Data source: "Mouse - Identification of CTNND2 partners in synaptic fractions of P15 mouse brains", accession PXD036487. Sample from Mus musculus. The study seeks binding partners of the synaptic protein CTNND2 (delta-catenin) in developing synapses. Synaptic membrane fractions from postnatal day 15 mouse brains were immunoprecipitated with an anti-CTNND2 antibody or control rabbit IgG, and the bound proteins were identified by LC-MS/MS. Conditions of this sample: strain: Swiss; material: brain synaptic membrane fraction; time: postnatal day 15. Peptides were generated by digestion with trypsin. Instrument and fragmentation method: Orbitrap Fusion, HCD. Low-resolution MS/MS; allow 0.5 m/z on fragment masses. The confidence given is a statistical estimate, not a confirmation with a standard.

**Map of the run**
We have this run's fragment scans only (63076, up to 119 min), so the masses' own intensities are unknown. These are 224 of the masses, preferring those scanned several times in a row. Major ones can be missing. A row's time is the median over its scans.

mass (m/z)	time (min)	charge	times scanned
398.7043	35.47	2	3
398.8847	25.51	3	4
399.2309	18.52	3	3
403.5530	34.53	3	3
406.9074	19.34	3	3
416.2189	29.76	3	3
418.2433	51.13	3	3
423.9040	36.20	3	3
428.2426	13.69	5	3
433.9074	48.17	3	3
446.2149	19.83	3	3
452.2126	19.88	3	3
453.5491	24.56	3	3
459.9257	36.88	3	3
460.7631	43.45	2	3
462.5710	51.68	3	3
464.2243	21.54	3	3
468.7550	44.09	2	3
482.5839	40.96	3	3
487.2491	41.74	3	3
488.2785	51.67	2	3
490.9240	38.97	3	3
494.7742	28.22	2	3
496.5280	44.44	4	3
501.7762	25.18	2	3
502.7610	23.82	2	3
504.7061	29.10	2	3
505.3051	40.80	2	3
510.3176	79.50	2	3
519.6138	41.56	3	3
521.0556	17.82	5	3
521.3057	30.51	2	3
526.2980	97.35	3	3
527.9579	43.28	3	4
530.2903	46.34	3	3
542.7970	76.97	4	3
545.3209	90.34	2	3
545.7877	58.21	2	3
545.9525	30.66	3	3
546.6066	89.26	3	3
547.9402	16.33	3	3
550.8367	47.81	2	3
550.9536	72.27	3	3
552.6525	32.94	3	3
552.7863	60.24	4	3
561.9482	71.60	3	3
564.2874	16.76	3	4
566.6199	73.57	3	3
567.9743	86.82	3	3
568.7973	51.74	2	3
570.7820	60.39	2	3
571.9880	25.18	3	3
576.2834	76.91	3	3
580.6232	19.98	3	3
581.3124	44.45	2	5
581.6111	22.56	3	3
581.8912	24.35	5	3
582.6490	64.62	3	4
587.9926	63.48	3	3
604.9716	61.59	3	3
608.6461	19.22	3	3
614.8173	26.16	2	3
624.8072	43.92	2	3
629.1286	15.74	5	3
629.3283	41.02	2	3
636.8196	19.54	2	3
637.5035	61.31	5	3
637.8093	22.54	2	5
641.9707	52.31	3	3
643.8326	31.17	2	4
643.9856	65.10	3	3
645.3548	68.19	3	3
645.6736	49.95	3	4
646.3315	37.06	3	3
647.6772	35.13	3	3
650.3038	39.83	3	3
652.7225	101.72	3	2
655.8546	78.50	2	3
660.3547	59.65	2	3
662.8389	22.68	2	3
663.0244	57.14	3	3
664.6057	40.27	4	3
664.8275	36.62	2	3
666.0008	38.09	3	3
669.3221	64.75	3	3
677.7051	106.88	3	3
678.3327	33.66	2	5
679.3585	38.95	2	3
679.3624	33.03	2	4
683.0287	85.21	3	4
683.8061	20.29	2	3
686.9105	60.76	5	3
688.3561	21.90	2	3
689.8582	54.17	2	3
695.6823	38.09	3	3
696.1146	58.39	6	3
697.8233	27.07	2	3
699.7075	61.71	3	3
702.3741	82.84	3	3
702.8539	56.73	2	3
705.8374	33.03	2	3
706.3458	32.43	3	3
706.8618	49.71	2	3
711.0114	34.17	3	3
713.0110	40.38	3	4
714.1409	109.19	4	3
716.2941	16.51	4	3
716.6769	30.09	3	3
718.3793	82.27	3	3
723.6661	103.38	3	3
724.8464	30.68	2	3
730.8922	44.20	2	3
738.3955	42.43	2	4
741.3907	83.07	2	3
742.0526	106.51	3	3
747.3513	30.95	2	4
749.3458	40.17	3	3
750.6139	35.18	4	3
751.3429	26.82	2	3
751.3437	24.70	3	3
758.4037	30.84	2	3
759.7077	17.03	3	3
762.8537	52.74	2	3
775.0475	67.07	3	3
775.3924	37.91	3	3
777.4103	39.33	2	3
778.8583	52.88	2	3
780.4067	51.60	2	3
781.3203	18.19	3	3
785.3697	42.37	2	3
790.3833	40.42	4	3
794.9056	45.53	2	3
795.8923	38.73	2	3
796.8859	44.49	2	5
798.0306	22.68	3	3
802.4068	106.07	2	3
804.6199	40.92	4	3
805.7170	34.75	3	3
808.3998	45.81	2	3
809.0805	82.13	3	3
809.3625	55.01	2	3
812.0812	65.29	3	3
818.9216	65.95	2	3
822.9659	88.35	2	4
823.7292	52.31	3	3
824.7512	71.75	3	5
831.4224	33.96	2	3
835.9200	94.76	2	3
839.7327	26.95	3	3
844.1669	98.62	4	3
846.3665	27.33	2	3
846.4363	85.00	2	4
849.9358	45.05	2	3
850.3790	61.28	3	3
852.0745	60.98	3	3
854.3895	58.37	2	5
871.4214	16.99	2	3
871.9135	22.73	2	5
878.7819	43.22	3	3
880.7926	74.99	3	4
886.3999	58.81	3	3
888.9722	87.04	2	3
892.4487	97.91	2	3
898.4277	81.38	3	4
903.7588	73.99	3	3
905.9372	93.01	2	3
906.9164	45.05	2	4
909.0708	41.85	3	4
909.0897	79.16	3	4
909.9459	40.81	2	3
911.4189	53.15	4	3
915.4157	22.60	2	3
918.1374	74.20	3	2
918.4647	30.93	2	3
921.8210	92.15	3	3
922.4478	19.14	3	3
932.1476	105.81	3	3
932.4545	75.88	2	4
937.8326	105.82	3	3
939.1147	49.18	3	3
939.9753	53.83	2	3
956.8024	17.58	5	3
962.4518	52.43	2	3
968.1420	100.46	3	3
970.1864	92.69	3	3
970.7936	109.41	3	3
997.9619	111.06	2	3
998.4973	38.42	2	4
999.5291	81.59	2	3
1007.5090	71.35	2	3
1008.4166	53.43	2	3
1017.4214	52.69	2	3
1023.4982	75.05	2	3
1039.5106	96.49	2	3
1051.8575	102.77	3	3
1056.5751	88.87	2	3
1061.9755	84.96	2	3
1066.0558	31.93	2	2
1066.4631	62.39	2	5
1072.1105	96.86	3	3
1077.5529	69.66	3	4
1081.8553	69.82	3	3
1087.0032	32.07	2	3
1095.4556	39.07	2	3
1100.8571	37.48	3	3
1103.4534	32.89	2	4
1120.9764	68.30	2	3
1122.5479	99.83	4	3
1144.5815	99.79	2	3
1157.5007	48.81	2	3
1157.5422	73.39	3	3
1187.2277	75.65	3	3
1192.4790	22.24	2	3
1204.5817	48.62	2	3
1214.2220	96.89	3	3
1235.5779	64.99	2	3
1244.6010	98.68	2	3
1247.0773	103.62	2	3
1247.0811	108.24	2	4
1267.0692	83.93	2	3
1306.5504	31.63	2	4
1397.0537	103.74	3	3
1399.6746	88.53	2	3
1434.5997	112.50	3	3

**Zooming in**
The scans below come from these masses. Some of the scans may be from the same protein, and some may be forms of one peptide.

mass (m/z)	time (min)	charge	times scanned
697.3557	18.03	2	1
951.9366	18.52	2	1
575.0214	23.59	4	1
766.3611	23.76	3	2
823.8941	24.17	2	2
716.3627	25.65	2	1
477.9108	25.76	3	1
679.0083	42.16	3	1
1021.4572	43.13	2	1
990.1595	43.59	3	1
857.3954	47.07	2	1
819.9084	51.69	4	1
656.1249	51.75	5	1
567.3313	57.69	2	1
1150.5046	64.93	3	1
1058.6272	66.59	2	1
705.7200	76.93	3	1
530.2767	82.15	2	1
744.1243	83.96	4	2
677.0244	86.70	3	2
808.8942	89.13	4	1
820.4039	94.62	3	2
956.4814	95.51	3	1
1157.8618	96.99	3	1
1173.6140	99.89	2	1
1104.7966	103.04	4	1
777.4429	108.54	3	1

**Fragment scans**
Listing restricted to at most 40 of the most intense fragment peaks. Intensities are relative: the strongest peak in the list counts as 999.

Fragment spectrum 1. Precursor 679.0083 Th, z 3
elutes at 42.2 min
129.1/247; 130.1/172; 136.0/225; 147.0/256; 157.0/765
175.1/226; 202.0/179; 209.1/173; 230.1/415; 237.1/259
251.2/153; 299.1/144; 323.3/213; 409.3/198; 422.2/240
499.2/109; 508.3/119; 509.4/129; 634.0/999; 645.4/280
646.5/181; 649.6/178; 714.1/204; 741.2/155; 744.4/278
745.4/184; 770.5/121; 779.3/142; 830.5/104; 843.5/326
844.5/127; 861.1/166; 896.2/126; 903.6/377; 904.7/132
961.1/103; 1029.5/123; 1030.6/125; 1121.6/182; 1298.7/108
Fragment matches:
mz,ion
147.0,y1 +K
409.3,y3 +YV
508.3,y4 +V
645.4,y5 +H
323.3,y5++
744.4,y6 +V
843.5,y7 +V
422.2,y7++
1029.5,y9 +SV
1298.7,y12 +GPD
714.1,y13++ +K
903.6,y16++ +SYE
961.1,y17++ +D
230.1,b2 +ND
129.1,y1-H2O
299.1,b3-H2O
202.0,a2
136.0,immonium Y
844.5,y7 13C
Plausible peptides:
1. NDSYEKGPDSVVVHVYVK, probability 99%

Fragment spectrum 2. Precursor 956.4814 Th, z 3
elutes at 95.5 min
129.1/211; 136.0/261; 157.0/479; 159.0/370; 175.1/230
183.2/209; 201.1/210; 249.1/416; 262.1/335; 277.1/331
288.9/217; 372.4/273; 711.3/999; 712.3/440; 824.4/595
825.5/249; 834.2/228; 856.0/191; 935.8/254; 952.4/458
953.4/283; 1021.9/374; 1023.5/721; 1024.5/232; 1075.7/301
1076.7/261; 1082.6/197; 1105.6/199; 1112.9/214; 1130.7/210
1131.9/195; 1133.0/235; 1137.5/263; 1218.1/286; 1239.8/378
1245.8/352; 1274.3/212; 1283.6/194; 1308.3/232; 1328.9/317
Fragment matches:
mz,ion
175.1,y1 +R
262.1,y2 +S
711.3,y6
824.4,y7 +L
952.4,y8 +Q
1023.5,y9 +A
1283.6,y11 +EM
1075.7,y19++
1239.8,y22++ +SQL
277.1,b2 +YI
1130.7,b10
1245.8,b11 +D
157.0,y1-H2O
1137.5,y10-NH3
249.1,a2
136.0,immonium Y
712.3,y6 13C
825.5,y7 13C
953.4,y8 13C
1024.5,y9 13C
Plausible peptides:
1. YIISQLGLNKDPLEEMAQLGNYDSR, probability 99%

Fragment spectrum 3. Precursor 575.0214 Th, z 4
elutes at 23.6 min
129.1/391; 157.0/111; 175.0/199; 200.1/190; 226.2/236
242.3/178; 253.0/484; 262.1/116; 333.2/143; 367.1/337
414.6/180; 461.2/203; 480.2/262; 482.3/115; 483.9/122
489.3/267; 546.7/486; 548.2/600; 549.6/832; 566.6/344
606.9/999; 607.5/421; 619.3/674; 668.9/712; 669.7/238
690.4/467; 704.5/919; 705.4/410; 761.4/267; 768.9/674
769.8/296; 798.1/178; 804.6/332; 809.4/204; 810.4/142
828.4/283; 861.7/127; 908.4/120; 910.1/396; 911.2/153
Fragment matches:
mz,ion
175.0,y1 +R
262.1,y2 +S
333.2,y3 +A
461.2,y4 +Q
548.2,y5 +S
619.3,y6 +A
690.4,y7 +A
761.4,y8 +A
668.9,b13++
704.5,b14++ +A
768.9,b15++ +E
804.6,b16++ +A
157.0,y1-H2O
Plausible peptides:
1. ASHSEHHPDLGPAAEAAASQASR, probability 90%

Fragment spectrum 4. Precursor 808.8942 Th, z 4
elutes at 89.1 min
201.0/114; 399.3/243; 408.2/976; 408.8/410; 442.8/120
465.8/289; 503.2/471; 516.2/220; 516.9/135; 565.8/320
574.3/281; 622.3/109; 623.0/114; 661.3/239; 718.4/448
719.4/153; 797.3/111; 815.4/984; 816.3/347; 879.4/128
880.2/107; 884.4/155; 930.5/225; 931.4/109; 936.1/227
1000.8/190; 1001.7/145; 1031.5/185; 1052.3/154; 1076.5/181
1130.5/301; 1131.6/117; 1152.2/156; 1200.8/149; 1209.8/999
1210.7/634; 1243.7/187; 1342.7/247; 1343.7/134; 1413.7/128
Fragment matches:
mz,ion
503.2,y5
574.3,y6 +A
661.3,y7 +S
718.4,y8 +G
815.4,y9 +P
408.2,y9++
930.5,y10 +D
465.8,y10++
884.4,b7
442.8,b7++
1031.5,b8 +F
516.2,b8++
1243.7,b10 +VL
622.3,b10++
1342.7,b11 +V
1413.7,b12 +A
879.4,b15++ +SKE
936.1,b16++ +L
1000.8,b17++ +E
1152.2,b20++ +CAE
1209.8,b21++ +D
797.3,y9-H2O
1200.8,b21-H2O++
201.0,a2
565.8,b9++ or y12++
1052.3,b18++ or y21++
1130.5,y12 or b9
719.4,y8 13C
816.3,y9 13C
931.4,y10 13C
1343.7,b11 13C
Plausible peptides:
1. NNERLQEFVLVASKELECAEDPGSAGEAAR, probability 99%

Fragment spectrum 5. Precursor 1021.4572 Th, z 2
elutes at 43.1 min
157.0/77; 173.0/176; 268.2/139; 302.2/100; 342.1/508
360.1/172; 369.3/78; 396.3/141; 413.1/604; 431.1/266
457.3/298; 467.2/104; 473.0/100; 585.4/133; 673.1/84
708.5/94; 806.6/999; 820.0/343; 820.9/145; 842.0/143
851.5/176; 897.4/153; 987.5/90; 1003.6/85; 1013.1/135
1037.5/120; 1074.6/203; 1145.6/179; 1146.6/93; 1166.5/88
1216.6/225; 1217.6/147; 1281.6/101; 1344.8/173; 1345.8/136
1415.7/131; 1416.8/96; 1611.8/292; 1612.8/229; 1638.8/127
Fragment matches:
mz,ion
851.5,y8
1037.5,y10 +SV
1166.5,y11 +E
1281.6,y12 +D
1638.8,y15 +PEM
820.0,y15++
173.0,b2 +TA
302.2,b3 +E
157.0,y1-H2O
Plausible peptides:
1. TAETPEMDESVSSSNTSLR as its M+1 isotope, probability 90%

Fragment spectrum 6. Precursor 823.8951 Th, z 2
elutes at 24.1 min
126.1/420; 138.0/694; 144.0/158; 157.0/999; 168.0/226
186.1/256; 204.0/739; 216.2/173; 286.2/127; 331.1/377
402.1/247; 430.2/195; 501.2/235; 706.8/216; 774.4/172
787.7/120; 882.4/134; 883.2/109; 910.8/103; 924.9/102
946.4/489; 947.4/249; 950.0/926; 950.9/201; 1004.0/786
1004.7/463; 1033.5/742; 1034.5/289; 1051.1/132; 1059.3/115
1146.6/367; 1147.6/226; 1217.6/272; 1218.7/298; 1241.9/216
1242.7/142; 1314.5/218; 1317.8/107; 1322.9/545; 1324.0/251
Fragment matches:
mz,ion
946.4,y8
1033.5,y9 +S
1146.6,y10 +I
1217.6,y11 +A
216.2,b2 +SQ
331.1,b3 +D
430.2,b4 +V
501.2,b5 +A
402.1,a4
947.4,y8 13C
1034.5,y9 13C
1147.6,y10 13C
Plausible peptides:
1. SQDVAISPQQQQCSK, probability 90%

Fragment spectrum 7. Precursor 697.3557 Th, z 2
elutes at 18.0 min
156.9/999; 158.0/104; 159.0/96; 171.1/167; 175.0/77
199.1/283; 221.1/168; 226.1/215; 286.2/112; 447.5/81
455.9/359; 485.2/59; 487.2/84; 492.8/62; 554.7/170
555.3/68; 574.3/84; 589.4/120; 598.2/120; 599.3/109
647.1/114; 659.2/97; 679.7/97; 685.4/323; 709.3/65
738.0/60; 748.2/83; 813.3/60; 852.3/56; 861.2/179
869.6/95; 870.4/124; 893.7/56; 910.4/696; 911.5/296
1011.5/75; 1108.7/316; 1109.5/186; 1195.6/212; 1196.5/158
Fragment matches:
mz,ion
175.0,y1 +R
487.2,y4 +SPQ
685.4,y6 +PT
813.3,y7 +Q
910.4,y8 +P
455.9,y8++
1011.5,y9 +T
1108.7,y10 +P
554.7,y10++
1195.6,y11 +S
598.2,y11++
647.1,y12++ +P
199.1,b2 +TP
286.2,b3 +S
709.3,b7
589.4,y11-H2O++
171.1,a2
911.5,y8 13C
1109.5,y10 13C
1196.5,y11 13C
Plausible peptides:
1. TPSPTPQPTSPQR, probability 99%

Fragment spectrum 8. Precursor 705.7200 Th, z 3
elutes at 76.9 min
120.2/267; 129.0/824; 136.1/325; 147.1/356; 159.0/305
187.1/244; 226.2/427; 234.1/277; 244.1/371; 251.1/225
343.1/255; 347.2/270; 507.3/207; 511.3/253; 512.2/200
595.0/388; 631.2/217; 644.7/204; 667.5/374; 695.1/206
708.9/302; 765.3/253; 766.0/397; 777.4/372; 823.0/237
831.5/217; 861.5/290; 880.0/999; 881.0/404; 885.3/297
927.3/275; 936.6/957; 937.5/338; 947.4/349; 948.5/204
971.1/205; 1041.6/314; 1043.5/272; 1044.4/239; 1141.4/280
Fragment matches:
mz,ion
147.1,y1 +K
234.1,y2 +S
347.2,y3 +L
1041.6,y9
595.0,y10++ +F
708.9,y12++ +VE
765.3,y13++ +L
823.0,y14++ +D
880.0,y15++ +N
936.6,y16++ +I
667.5,y17+++ +K
244.1,b2 +DK
885.3,b15++
129.0,y1-H2O
120.2,immonium F
Plausible peptides:
1. DKINDLVEFPVRNLDLSK, probability 99%

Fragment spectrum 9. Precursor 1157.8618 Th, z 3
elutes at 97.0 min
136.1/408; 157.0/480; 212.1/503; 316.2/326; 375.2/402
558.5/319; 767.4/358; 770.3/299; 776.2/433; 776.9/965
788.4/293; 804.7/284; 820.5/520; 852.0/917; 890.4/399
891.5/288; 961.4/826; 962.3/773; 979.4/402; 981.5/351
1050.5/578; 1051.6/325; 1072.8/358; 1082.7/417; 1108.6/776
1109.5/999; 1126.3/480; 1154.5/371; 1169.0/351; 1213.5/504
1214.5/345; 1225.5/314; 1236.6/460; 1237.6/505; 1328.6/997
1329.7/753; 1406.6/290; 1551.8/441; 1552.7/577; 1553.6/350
Fragment matches:
mz,ion
558.5,y5
890.4,y8 +CDN
961.4,y9 +A
1108.6,y10 +F
1236.6,y11 +Q
1551.8,y14 +PFA
1072.8,y19++
979.4,b9
1050.5,b10 +A
1213.5,b11 +Y
1328.6,b12 +D
852.0,b15++ +PNY
157.0,y1-H2O
1109.5,b20-H2O++
770.3,b14++ or y7-NH3
136.1,immonium Y
891.5,y8 13C
1051.6,b10 13C
1214.5,b11 13C
1329.7,b12 13C
Plausible peptides:
1. SIAEQAHELAYDPNYMSPFAQFACDNGLNVR, probability 90%

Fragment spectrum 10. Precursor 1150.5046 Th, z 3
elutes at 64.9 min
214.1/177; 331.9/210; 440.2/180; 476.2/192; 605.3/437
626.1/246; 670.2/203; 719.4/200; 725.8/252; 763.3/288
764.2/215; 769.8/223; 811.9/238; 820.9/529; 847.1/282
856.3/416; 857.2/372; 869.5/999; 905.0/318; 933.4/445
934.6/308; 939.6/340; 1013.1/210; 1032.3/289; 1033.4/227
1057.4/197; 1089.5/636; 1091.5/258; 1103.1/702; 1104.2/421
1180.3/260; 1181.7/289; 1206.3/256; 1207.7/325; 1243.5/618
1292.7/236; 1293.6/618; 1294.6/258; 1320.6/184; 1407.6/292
Fragment matches:
mz,ion
476.2,y4
605.3,y5 +E
933.4,y8 +TQV
1091.5,y10 +SA
1206.3,y11 +D
1293.6,y12 +S
869.5,y16++
214.1,b2 +RG
440.2,b4 +PE
626.1,b6 +GE
1032.3,b10
1089.5,b11 +G
1243.5,b13 +PG
763.3,b16++ +PQG
820.9,b17++ +D
856.3,b18++ +A
939.6,b20-H2O++
1013.1,b21-H2O++
905.0,y17++ or b19++
1033.4,b10 13C
1294.6,y12 13C
Plausible peptides:
1. RGPEGEGSM[+15.9949]DGPGPQGDAPSFLSDSATQVEAEEK as its M+1 isotope, probability 85%

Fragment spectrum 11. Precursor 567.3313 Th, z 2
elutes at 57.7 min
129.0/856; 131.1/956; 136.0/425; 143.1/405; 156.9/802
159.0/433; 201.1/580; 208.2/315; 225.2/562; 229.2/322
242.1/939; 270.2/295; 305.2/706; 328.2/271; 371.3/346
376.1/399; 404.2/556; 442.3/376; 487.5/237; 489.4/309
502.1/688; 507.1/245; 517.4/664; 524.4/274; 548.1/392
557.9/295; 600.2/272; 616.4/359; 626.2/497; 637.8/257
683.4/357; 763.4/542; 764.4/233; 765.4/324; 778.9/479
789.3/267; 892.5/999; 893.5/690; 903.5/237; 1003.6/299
Fragment matches:
mz,ion
305.2,y3 +ASK
404.2,y4 +V
517.4,y5 +L
616.4,y6 +V
763.4,y7 +F
892.5,y8 +E
242.1,b2 +LQ
371.3,b3 +E
129.0,y1-H2O
1003.6,y9-NH3
600.2,b5-NH3
764.4,y7 13C
893.5,y8 13C
Plausible peptides:
1. LQEFVLVASK, probability 99%

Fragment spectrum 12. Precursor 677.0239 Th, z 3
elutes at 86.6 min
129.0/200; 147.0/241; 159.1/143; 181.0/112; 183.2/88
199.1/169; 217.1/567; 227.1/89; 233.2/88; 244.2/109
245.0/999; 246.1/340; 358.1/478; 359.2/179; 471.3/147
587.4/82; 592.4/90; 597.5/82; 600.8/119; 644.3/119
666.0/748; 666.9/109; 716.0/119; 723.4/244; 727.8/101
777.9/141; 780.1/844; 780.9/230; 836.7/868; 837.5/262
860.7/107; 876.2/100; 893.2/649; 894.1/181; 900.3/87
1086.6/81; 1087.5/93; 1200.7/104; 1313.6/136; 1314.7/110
Fragment matches:
mz,ion
147.0,y1 +K
246.1,y2 +V
359.2,y3 +I
587.4,y5 +EV
666.0,y11++
723.4,y12++ +D
780.1,y13++ +L
836.7,y14++ +L
893.2,y15++ +L
245.0,b2 +DE
358.1,b3 +L
471.3,b4 +L
129.0,y1-H2O
227.1,b2-H2O
217.1,a2
159.1,immonium W
Plausible peptides:
1. DELLLDWRQSADEVIVK, probability 99%

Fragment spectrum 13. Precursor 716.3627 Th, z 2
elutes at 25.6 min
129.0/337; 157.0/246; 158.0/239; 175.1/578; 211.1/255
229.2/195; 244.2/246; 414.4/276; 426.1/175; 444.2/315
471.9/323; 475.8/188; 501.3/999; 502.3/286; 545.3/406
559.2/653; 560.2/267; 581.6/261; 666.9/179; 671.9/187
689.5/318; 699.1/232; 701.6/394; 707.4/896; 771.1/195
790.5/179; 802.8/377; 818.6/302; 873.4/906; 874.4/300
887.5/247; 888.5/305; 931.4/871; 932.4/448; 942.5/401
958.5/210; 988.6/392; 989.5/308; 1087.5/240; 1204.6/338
Fragment matches:
mz,ion
175.1,y1 +R
501.3,y5
873.4,y9
988.6,y10 +D
1204.6,y12 +SE
559.2,b5
931.4,b9
1087.5,b11 +GV
157.0,y1-H2O
229.2,y2-NH3
671.9,y13-H2O++
211.1,b2-NH3
426.1,b4-H2O
444.2,b4 or y4
707.4,precursor-H2O++
502.3,y5 13C
560.2,b5 13C
874.4,y9 13C
932.4,b9 13C
989.5,y10 13C
Plausible peptides:
1. ARSEDSGLDGVVAR, probability 99%

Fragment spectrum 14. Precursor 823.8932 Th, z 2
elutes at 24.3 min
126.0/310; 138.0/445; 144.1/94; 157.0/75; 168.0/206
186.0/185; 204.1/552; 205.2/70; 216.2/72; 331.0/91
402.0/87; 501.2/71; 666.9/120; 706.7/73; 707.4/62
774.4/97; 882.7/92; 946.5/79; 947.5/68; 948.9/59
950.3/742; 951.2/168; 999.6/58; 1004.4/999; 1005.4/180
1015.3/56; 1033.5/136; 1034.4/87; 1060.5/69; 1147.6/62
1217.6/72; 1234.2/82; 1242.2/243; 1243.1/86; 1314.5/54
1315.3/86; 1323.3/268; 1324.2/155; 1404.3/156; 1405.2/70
Same precursor as scan 6 and at about the same time. Recurring here: scan 6's b3, b5, y8, y9 and y11.
Fragment matches:
mz,ion
946.5,y8
1033.5,y9 +S
1217.6,y11 +AI
331.0,b3 +SQD
501.2,b5 +VA
1015.3,y9-H2O
402.0,a4
1034.4,y9 13C
Plausible peptides:
1. SQDVAISPQQQQCSK, probability 90%

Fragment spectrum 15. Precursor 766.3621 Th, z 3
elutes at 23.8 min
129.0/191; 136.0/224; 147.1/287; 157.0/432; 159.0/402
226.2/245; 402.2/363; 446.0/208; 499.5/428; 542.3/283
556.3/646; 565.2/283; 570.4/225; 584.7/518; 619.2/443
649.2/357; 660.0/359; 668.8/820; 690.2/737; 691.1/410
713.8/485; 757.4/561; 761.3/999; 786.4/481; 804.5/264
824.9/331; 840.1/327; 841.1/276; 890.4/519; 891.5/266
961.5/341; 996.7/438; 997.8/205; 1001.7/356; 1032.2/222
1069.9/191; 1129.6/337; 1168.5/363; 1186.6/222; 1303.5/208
The same neutral mass as scan 3, at another charge and at about the same time. Shared peaks include scan 3's b13++, b16++, y6, y7 and y8.
Fragment matches:
mz,ion
619.2,y6
690.2,y7 +A
761.3,y8 +A
890.4,y9 +E
961.5,y10 +A
1129.6,y12 +PA
565.2,y12++
1186.6,y13 +G
824.9,y17++
1001.7,y20++ +SEH
1069.9,y21++ +H
713.8,y21+++
159.0,b2 +AS
649.2,b6
786.4,b7 +H
499.5,b9++ +PD
1168.5,b11 +LG
584.7,b11++
668.8,b13++ +PA
804.5,b16++ +AEA
840.1,b17++ +A
157.0,y1-H2O
660.0,b13-H2O++
446.0,y9++ or b13+++
556.3,b10++ or y12-H2O++
691.1,y7 13C
891.5,y9 13C
Plausible peptides:
1. ASHSEHHPDLGPAAEAAASQASR, probability 99%

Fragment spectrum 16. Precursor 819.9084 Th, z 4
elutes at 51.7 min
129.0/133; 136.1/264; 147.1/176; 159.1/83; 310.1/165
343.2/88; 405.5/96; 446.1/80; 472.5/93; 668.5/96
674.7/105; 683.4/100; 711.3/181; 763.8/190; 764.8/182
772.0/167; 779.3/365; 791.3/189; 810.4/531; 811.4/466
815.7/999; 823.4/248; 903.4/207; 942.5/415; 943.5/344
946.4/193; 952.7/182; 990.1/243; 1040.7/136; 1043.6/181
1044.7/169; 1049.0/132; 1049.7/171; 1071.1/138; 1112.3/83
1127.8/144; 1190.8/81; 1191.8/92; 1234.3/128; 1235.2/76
Fragment matches:
mz,ion
147.1,y1 +K
310.1,y2 +Y
942.5,y7
1043.6,y8 +T
674.7,y17+++
772.0,y19+++ +YQ
1234.3,y21++ +PG
823.4,y21+++
343.2,b3 +VSR
711.3,b7
810.4,b8 +V
1127.8,b11 +PGY
1049.0,b20++
779.3,b22+++ +HT
129.0,y1-H2O
159.1,a2
683.4,a7
903.4,b25+++ or y24+++
815.7,precursor-H2O++++
136.1,immonium Y
Plausible peptides:
1. VSRPEAAVPGYQHSSESVNTHTPQFFIYK, probability 99%

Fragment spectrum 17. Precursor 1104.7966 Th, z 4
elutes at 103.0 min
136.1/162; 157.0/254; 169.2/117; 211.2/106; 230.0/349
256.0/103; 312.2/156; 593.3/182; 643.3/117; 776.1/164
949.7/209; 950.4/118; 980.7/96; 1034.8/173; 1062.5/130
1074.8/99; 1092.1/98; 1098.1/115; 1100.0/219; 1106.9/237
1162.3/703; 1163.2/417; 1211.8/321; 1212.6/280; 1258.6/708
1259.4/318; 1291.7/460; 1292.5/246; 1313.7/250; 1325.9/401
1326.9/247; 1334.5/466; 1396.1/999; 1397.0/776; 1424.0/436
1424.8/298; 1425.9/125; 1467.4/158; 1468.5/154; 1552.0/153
Fragment matches:
mz,ion
593.3,y4
1106.9,y18++
950.4,y24+++
230.0,b2 +TQ
1313.7,b12
1211.8,b23++
1325.9,b25++ +LD
776.1,y19+++ or b15-H2O++
136.1,immonium Y
Plausible peptides:
1. TQGQQVSSLRDLPASPVDLVINCLDCPENAFLRDQPWYK, probability 90%

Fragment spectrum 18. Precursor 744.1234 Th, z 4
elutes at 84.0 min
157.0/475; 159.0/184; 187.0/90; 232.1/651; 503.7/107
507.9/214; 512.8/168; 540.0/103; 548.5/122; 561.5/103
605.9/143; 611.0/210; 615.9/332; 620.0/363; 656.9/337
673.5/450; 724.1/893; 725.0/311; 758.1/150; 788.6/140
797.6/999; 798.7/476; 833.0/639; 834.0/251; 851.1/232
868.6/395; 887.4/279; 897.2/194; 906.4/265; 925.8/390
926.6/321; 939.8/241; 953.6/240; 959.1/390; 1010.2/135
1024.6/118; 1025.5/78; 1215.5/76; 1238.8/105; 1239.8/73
Fragment matches:
mz,ion
232.1,y2 +GR
507.9,y9++
615.9,y11++ +TD
673.5,y12++ +D
724.1,y13++ +T
797.6,y14++ +F
833.0,y15++ +A
868.6,y16++ +A
925.8,y17++ +D
887.4,y24+++
906.4,y25+++ +G
939.8,y26+++ +T
959.1,y27+++ +G
157.0,b2 +VG
1024.6,b10
512.8,b10++
1238.8,b12 +VD
620.0,b12++
788.6,y14-H2O++
1025.5,b10 13C
1239.8,b12 13C
Plausible peptides:
1. VGTGPVRLEDVDAAFTDTDCVVRLPDGR, probability 99%

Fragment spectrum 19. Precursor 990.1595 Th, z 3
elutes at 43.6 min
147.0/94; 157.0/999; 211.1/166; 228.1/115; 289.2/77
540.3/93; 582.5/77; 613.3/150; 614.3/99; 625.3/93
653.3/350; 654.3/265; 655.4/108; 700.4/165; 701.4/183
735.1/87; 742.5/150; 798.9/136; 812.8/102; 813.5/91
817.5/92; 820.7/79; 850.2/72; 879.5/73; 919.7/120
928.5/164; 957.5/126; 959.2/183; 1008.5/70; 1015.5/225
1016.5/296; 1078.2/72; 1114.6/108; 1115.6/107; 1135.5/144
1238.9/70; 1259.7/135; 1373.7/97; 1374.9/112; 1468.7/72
Fragment matches:
mz,ion
147.0,y1 +K
289.2,y3 +AA
613.3,y6 +PVQ
700.4,y7 +S
928.5,y9 +DI
1015.5,y10 +S
1114.6,y11 +V
850.2,y17++
228.1,b2 +AR
540.3,b5 +PSQ
653.3,b6 +L
879.5,b8 +PE
1008.5,b9 +Q[+0.9840]
1468.7,b14
735.1,b14++
798.9,b15++ +Q
1135.5,b22++
211.1,b2-NH3
625.3,a6
Plausible peptides:
1. ARPSQLPEQ[+0.9840]SSSAQQNGSVSDISPVQAAK, probability 65%
2. ARPSQLPEQSSSAQQN[+0.9840]GSVSDISPVQAAK, probability 15%
3. ARPSQLPEQSSSAQ[+0.9840]QNGSVSDISPVQAAK, probability 10%

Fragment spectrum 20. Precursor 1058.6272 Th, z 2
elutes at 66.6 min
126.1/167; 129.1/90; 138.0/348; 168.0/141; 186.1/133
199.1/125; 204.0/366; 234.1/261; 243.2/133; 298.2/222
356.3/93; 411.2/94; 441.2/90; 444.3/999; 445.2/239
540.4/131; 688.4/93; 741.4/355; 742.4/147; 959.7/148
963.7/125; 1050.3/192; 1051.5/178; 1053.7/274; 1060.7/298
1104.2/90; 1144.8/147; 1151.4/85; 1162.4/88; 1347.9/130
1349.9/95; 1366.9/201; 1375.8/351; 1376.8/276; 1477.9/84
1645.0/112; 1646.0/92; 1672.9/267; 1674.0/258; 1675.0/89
Fragment matches:
mz,ion
234.1,y2 +SK
444.3,y4 +PI
741.4,y7 +PSI
1349.9,y12
1477.9,y13 +Q
959.7,y17++
199.1,b2 +VV
298.2,b3 +V
411.2,b4 +L
540.4,b5 +E
1051.5,b9
1375.8,b12 +PQV
688.4,b12++
1672.9,b15 +PSI
129.1,y1-H2O
1645.0,a15
445.2,y4 13C
742.4,y7 13C
1376.8,b12 13C
1674.0,b15 13C
Plausible peptides:
1. VVVLEVQQRPQVPSIPISK, probability 99%

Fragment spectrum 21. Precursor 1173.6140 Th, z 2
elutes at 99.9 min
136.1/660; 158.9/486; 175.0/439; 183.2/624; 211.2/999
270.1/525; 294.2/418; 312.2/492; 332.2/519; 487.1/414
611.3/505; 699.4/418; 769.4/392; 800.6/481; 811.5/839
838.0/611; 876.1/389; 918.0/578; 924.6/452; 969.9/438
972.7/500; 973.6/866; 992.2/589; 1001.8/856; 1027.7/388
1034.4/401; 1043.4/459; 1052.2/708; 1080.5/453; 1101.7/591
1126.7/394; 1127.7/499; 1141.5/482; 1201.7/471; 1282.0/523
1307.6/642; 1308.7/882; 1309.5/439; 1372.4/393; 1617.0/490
Fragment matches: nothing assigned
Plausible peptides: none found

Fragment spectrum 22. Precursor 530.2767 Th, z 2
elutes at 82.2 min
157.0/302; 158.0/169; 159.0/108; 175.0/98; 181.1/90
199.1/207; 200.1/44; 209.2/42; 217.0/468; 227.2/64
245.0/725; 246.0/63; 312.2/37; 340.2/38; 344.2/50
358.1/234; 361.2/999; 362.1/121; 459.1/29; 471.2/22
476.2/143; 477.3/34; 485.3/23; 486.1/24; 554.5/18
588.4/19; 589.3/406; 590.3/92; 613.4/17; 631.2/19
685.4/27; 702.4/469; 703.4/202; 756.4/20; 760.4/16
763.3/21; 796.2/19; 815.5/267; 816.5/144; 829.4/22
Compared with scan 12, this peptide measures about 969.51 Da lighter. Shared peaks include that scan's b2, b3 and b4.
Fragment matches:
mz,ion
175.0,y1 +R
361.2,y2 +W
476.2,y3 +D
589.3,y4 +L
702.4,y5 +L
815.5,y6 +L
245.0,b2 +DE
358.1,b3 +L
471.2,b4 +L
157.0,y1-H2O
344.2,y2-NH3
459.1,y3-NH3
685.4,y5-NH3
227.2,b2-H2O
340.2,b3-H2O
217.0,a2
159.0,immonium W
362.1,y2 13C
477.3,y3 13C
590.3,y4 13C
703.4,y5 13C
816.5,y6 13C
Plausible peptides:
1. DELLLDWR, probability 99%

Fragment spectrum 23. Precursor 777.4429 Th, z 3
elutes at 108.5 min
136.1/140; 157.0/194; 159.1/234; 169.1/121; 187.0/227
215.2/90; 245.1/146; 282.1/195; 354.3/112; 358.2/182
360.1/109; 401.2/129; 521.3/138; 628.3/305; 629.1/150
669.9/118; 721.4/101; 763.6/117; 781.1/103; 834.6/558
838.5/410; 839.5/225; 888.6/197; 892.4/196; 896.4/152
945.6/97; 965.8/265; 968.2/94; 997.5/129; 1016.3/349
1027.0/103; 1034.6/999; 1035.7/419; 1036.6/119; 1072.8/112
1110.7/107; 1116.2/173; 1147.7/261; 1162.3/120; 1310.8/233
Fragment matches:
mz,ion
628.3,y5
838.5,y7 +PL
1034.6,y9 +PV
1147.7,y10 +L
1310.8,y11 +Y
834.6,y14++ +PFL
892.4,y15++ +D
965.8,y16++ +F
1016.3,y17++ +T
1072.8,y18++ +I
1116.2,y19++ +S
187.0,b2 +VS
401.2,b4 +IT
169.1,b2-H2O
282.1,b3-H2O
159.1,a2
136.1,immonium Y
629.1,y5 13C
839.5,y7 13C
1035.7,y9 13C
Plausible peptides:
1. VSITFDPFLYLPVPLPQKQK, probability 99%

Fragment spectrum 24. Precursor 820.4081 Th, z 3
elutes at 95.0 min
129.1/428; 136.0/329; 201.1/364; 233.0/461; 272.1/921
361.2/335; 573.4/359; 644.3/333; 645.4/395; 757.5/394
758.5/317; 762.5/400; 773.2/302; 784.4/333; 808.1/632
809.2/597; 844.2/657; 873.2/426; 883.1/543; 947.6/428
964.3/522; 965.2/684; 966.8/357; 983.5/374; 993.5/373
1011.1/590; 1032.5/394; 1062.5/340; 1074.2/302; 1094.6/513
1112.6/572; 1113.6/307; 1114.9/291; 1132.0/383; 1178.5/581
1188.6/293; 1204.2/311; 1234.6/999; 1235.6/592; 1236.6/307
Fragment matches:
mz,ion
361.2,y2 +WR
573.4,y4 +LV
644.3,y5 +A
757.5,y6 +L
947.6,y8 +CS
1062.5,y9 +D
1234.6,y11 +GD
844.2,y15++
272.1,b5++
983.5,b9
1112.6,b10 +E
1113.6,b10 13C
1235.6,y11 13C
Plausible peptides:
1. LEDKGETPLELGDDCSLALVWR, probability 99%

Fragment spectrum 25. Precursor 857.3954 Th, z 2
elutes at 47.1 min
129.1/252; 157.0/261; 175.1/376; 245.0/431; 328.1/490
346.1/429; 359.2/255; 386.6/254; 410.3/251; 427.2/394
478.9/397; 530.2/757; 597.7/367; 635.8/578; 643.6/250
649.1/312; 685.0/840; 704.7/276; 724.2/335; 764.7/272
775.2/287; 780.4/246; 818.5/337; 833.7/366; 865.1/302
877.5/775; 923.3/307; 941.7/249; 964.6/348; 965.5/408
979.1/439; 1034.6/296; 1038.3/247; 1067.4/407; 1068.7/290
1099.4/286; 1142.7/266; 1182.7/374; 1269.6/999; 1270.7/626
Fragment matches:
mz,ion
175.1,y1 +R
530.2,y5
643.6,y6 +I
780.4,y7 +H
877.5,y8 +P
964.6,y9 +S
1067.4,y10 +C
1182.7,y11 +D
1269.6,y12 +S
685.0,y13++ +V
245.0,b2 +DE
346.1,b3 +T
157.0,y1-H2O
328.1,b3-H2O
427.2,b4-H2O
1270.7,y12 13C
Plausible peptides:
1. DETVSDCSPHIANIGR, probability 99%

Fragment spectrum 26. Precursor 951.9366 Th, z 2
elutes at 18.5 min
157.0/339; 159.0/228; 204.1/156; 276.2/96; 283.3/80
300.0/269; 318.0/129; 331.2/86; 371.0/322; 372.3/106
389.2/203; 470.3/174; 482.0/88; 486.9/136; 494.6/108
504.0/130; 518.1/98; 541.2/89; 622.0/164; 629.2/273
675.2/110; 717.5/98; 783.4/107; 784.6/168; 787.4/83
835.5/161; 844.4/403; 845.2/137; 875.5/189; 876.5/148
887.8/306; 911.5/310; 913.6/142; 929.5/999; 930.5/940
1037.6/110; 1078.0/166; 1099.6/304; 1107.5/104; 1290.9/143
Fragment matches:
mz,ion
276.2,y2 +EK
929.5,y8
1099.6,y10 +AV
844.4,y16++
887.8,y17++ +S
318.0,b3 +[+42.0106]-SST
389.2,b4 +A
518.1,b5 +E
875.5,b9
911.5,y8-H2O
784.6,y15-H2O++
300.0,b3-H2O
371.0,b4-H2O
787.4,b8-NH3
629.2,y5-H2O or b13++
Plausible peptides:
1. [+42.0106]-SSTAENGDAVPGKQNEEK, probability 99%

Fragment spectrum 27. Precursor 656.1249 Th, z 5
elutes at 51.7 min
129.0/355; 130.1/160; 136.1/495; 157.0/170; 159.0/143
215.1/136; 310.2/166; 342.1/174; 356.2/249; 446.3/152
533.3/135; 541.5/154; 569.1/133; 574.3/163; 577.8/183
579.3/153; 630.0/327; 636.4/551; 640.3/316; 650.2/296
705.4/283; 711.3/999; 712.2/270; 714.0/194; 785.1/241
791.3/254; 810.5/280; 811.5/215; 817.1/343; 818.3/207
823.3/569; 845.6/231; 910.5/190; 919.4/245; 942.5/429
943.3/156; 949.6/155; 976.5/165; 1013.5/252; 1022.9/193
Same neutral mass as scan 16, at another charge and at about the same time. Recurring here: that scan's b7, b8, y2, y7 and y21+++.
Fragment matches:
mz,ion
310.2,y2 +YK
845.6,y6
942.5,y7 +P
823.3,y21+++
640.3,b6
711.3,b7 +A
356.2,b7++
810.5,b8 +V
129.0,y1-H2O
159.0,a2
136.1,immonium Y
712.2,b7 13C
943.3,y7 13C
Plausible peptides:
1. VSRPEAAVPGYQHSSESVNTHTPQFFIYK, probability 90%

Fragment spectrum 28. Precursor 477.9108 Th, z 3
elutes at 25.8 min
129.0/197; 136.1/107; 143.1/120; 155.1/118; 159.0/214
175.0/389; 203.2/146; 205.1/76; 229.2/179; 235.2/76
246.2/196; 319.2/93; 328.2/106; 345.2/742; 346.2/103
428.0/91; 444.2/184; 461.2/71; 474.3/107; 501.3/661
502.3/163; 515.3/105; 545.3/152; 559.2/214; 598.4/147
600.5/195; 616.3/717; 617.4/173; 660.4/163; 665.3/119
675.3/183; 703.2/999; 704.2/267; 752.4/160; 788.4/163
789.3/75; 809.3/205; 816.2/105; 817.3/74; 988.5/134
The same neutral mass as scan 13, in a different charge state and at about the same time. The peaks in common include that scan's b5, y1 and y5.
Fragment matches:
mz,ion
175.0,y1 +R
246.2,y2 +A
345.2,y3 +V
444.2,y4 +V
501.3,y5 +G
616.3,y6 +D
559.2,b5
703.2,b7 +SG
816.2,b8 +L
229.2,y2-NH3
328.2,y3-NH3
598.4,y6-H2O
988.5,y10 or b10
502.3,y5 13C
617.4,y6 13C
704.2,b7 13C
Plausible peptides:
1. ARSEDSGLDGVVAR, probability 99%

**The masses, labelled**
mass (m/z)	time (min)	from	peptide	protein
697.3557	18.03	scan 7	TPSPTPQPTSPQR	Mast4
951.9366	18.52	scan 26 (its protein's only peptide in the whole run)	[+42.0106]-SSTAENGDAVPGKQNEEK	Pip5k1b (rests on one peptide)
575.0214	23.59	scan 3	ASHSEHHPDLGPAAEAAASQASR	Usp19
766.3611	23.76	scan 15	ASHSEHHPDLGPAAEAAASQASR	Usp19
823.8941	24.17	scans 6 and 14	SQDVAISPQQQQCSK	Edc3
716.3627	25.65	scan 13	ARSEDSGLDGVVAR	Usp19
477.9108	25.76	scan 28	ARSEDSGLDGVVAR	Usp19
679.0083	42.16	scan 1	NDSYEKGPDSVVVHVYVK	Usp19
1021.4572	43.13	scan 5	TAETPEMDESVSSSNTSLR as its M+1 isotope	Mast4
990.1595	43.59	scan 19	ARPSQLPEQ[+0.9840]SSSAQQNGSVSDISPVQAAK (site uncertain)	Kif2a
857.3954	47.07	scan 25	DETVSDCSPHIANIGR	Capzb
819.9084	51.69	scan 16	VSRPEAAVPGYQHSSESVNTHTPQFFIYK	Usp19
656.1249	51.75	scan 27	VSRPEAAVPGYQHSSESVNTHTPQFFIYK	Usp19
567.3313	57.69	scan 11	LQEFVLVASK	Usp19
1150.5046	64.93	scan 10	RGPEGEGSM[+15.9949]DGPGPQGDAPSFLSDSATQVEAEEK as its M+1 isotope	Usp19
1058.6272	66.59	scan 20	VVVLEVQQRPQVPSIPISK	Usp19
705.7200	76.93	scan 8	DKINDLVEFPVRNLDLSK	Usp19
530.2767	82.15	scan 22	DELLLDWR	Usp19
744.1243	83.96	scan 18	VGTGPVRLEDVDAAFTDTDCVVRLPDGR	Usp19
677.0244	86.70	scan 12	DELLLDWRQSADEVIVK	Usp19
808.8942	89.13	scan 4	NNERLQEFVLVASKELECAEDPGSAGEAAR	Usp19
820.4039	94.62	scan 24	LEDKGETPLELGDDCSLALVWR	Usp19
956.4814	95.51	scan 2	YIISQLGLNKDPLEEMAQLGNYDSR	Mast4
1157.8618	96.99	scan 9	SIAEQAHELAYDPNYMSPFAQFACDNGLNVR	Pptc7
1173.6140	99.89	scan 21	unknown	-
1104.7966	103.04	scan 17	TQGQQVSSLRDLPASPVDLVINCLDCPENAFLRDQPWYK	Edc3
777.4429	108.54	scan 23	VSITFDPFLYLPVPLPQKQK	Usp19

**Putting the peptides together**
- Scans 1, 3, 4, 8, 10, 11, 12, 13, 15, 16, 18, 20, 22, 23, 24, 27 and 28: 14 peptides of Ubiquitin carboxyl-terminal hydrolase 19 (Usp19, Q3UJD6). These scans cover residues 52-68, 71-98, 213-246, 327-344, 474-487, 704-723, 814-832, 1007-1035, 1045-1096, 1161-1178 and 1266-1288 of its 1360 residues.
- Scans 2, 5 and 7: 3 peptides of Microtubule-associated serine/threonine-protein kinase 4 (Mast4, Q811L6). These scans cover residues 515-558 and 1380-1392 of its 2618 residues.
- Scans 6, 14 and 17: 2 peptides of Enhancer of mRNA-decapping protein 3 (Edc3, Q8K2D3). These scans cover residues 125-139 and 388-426 of its 508 residues.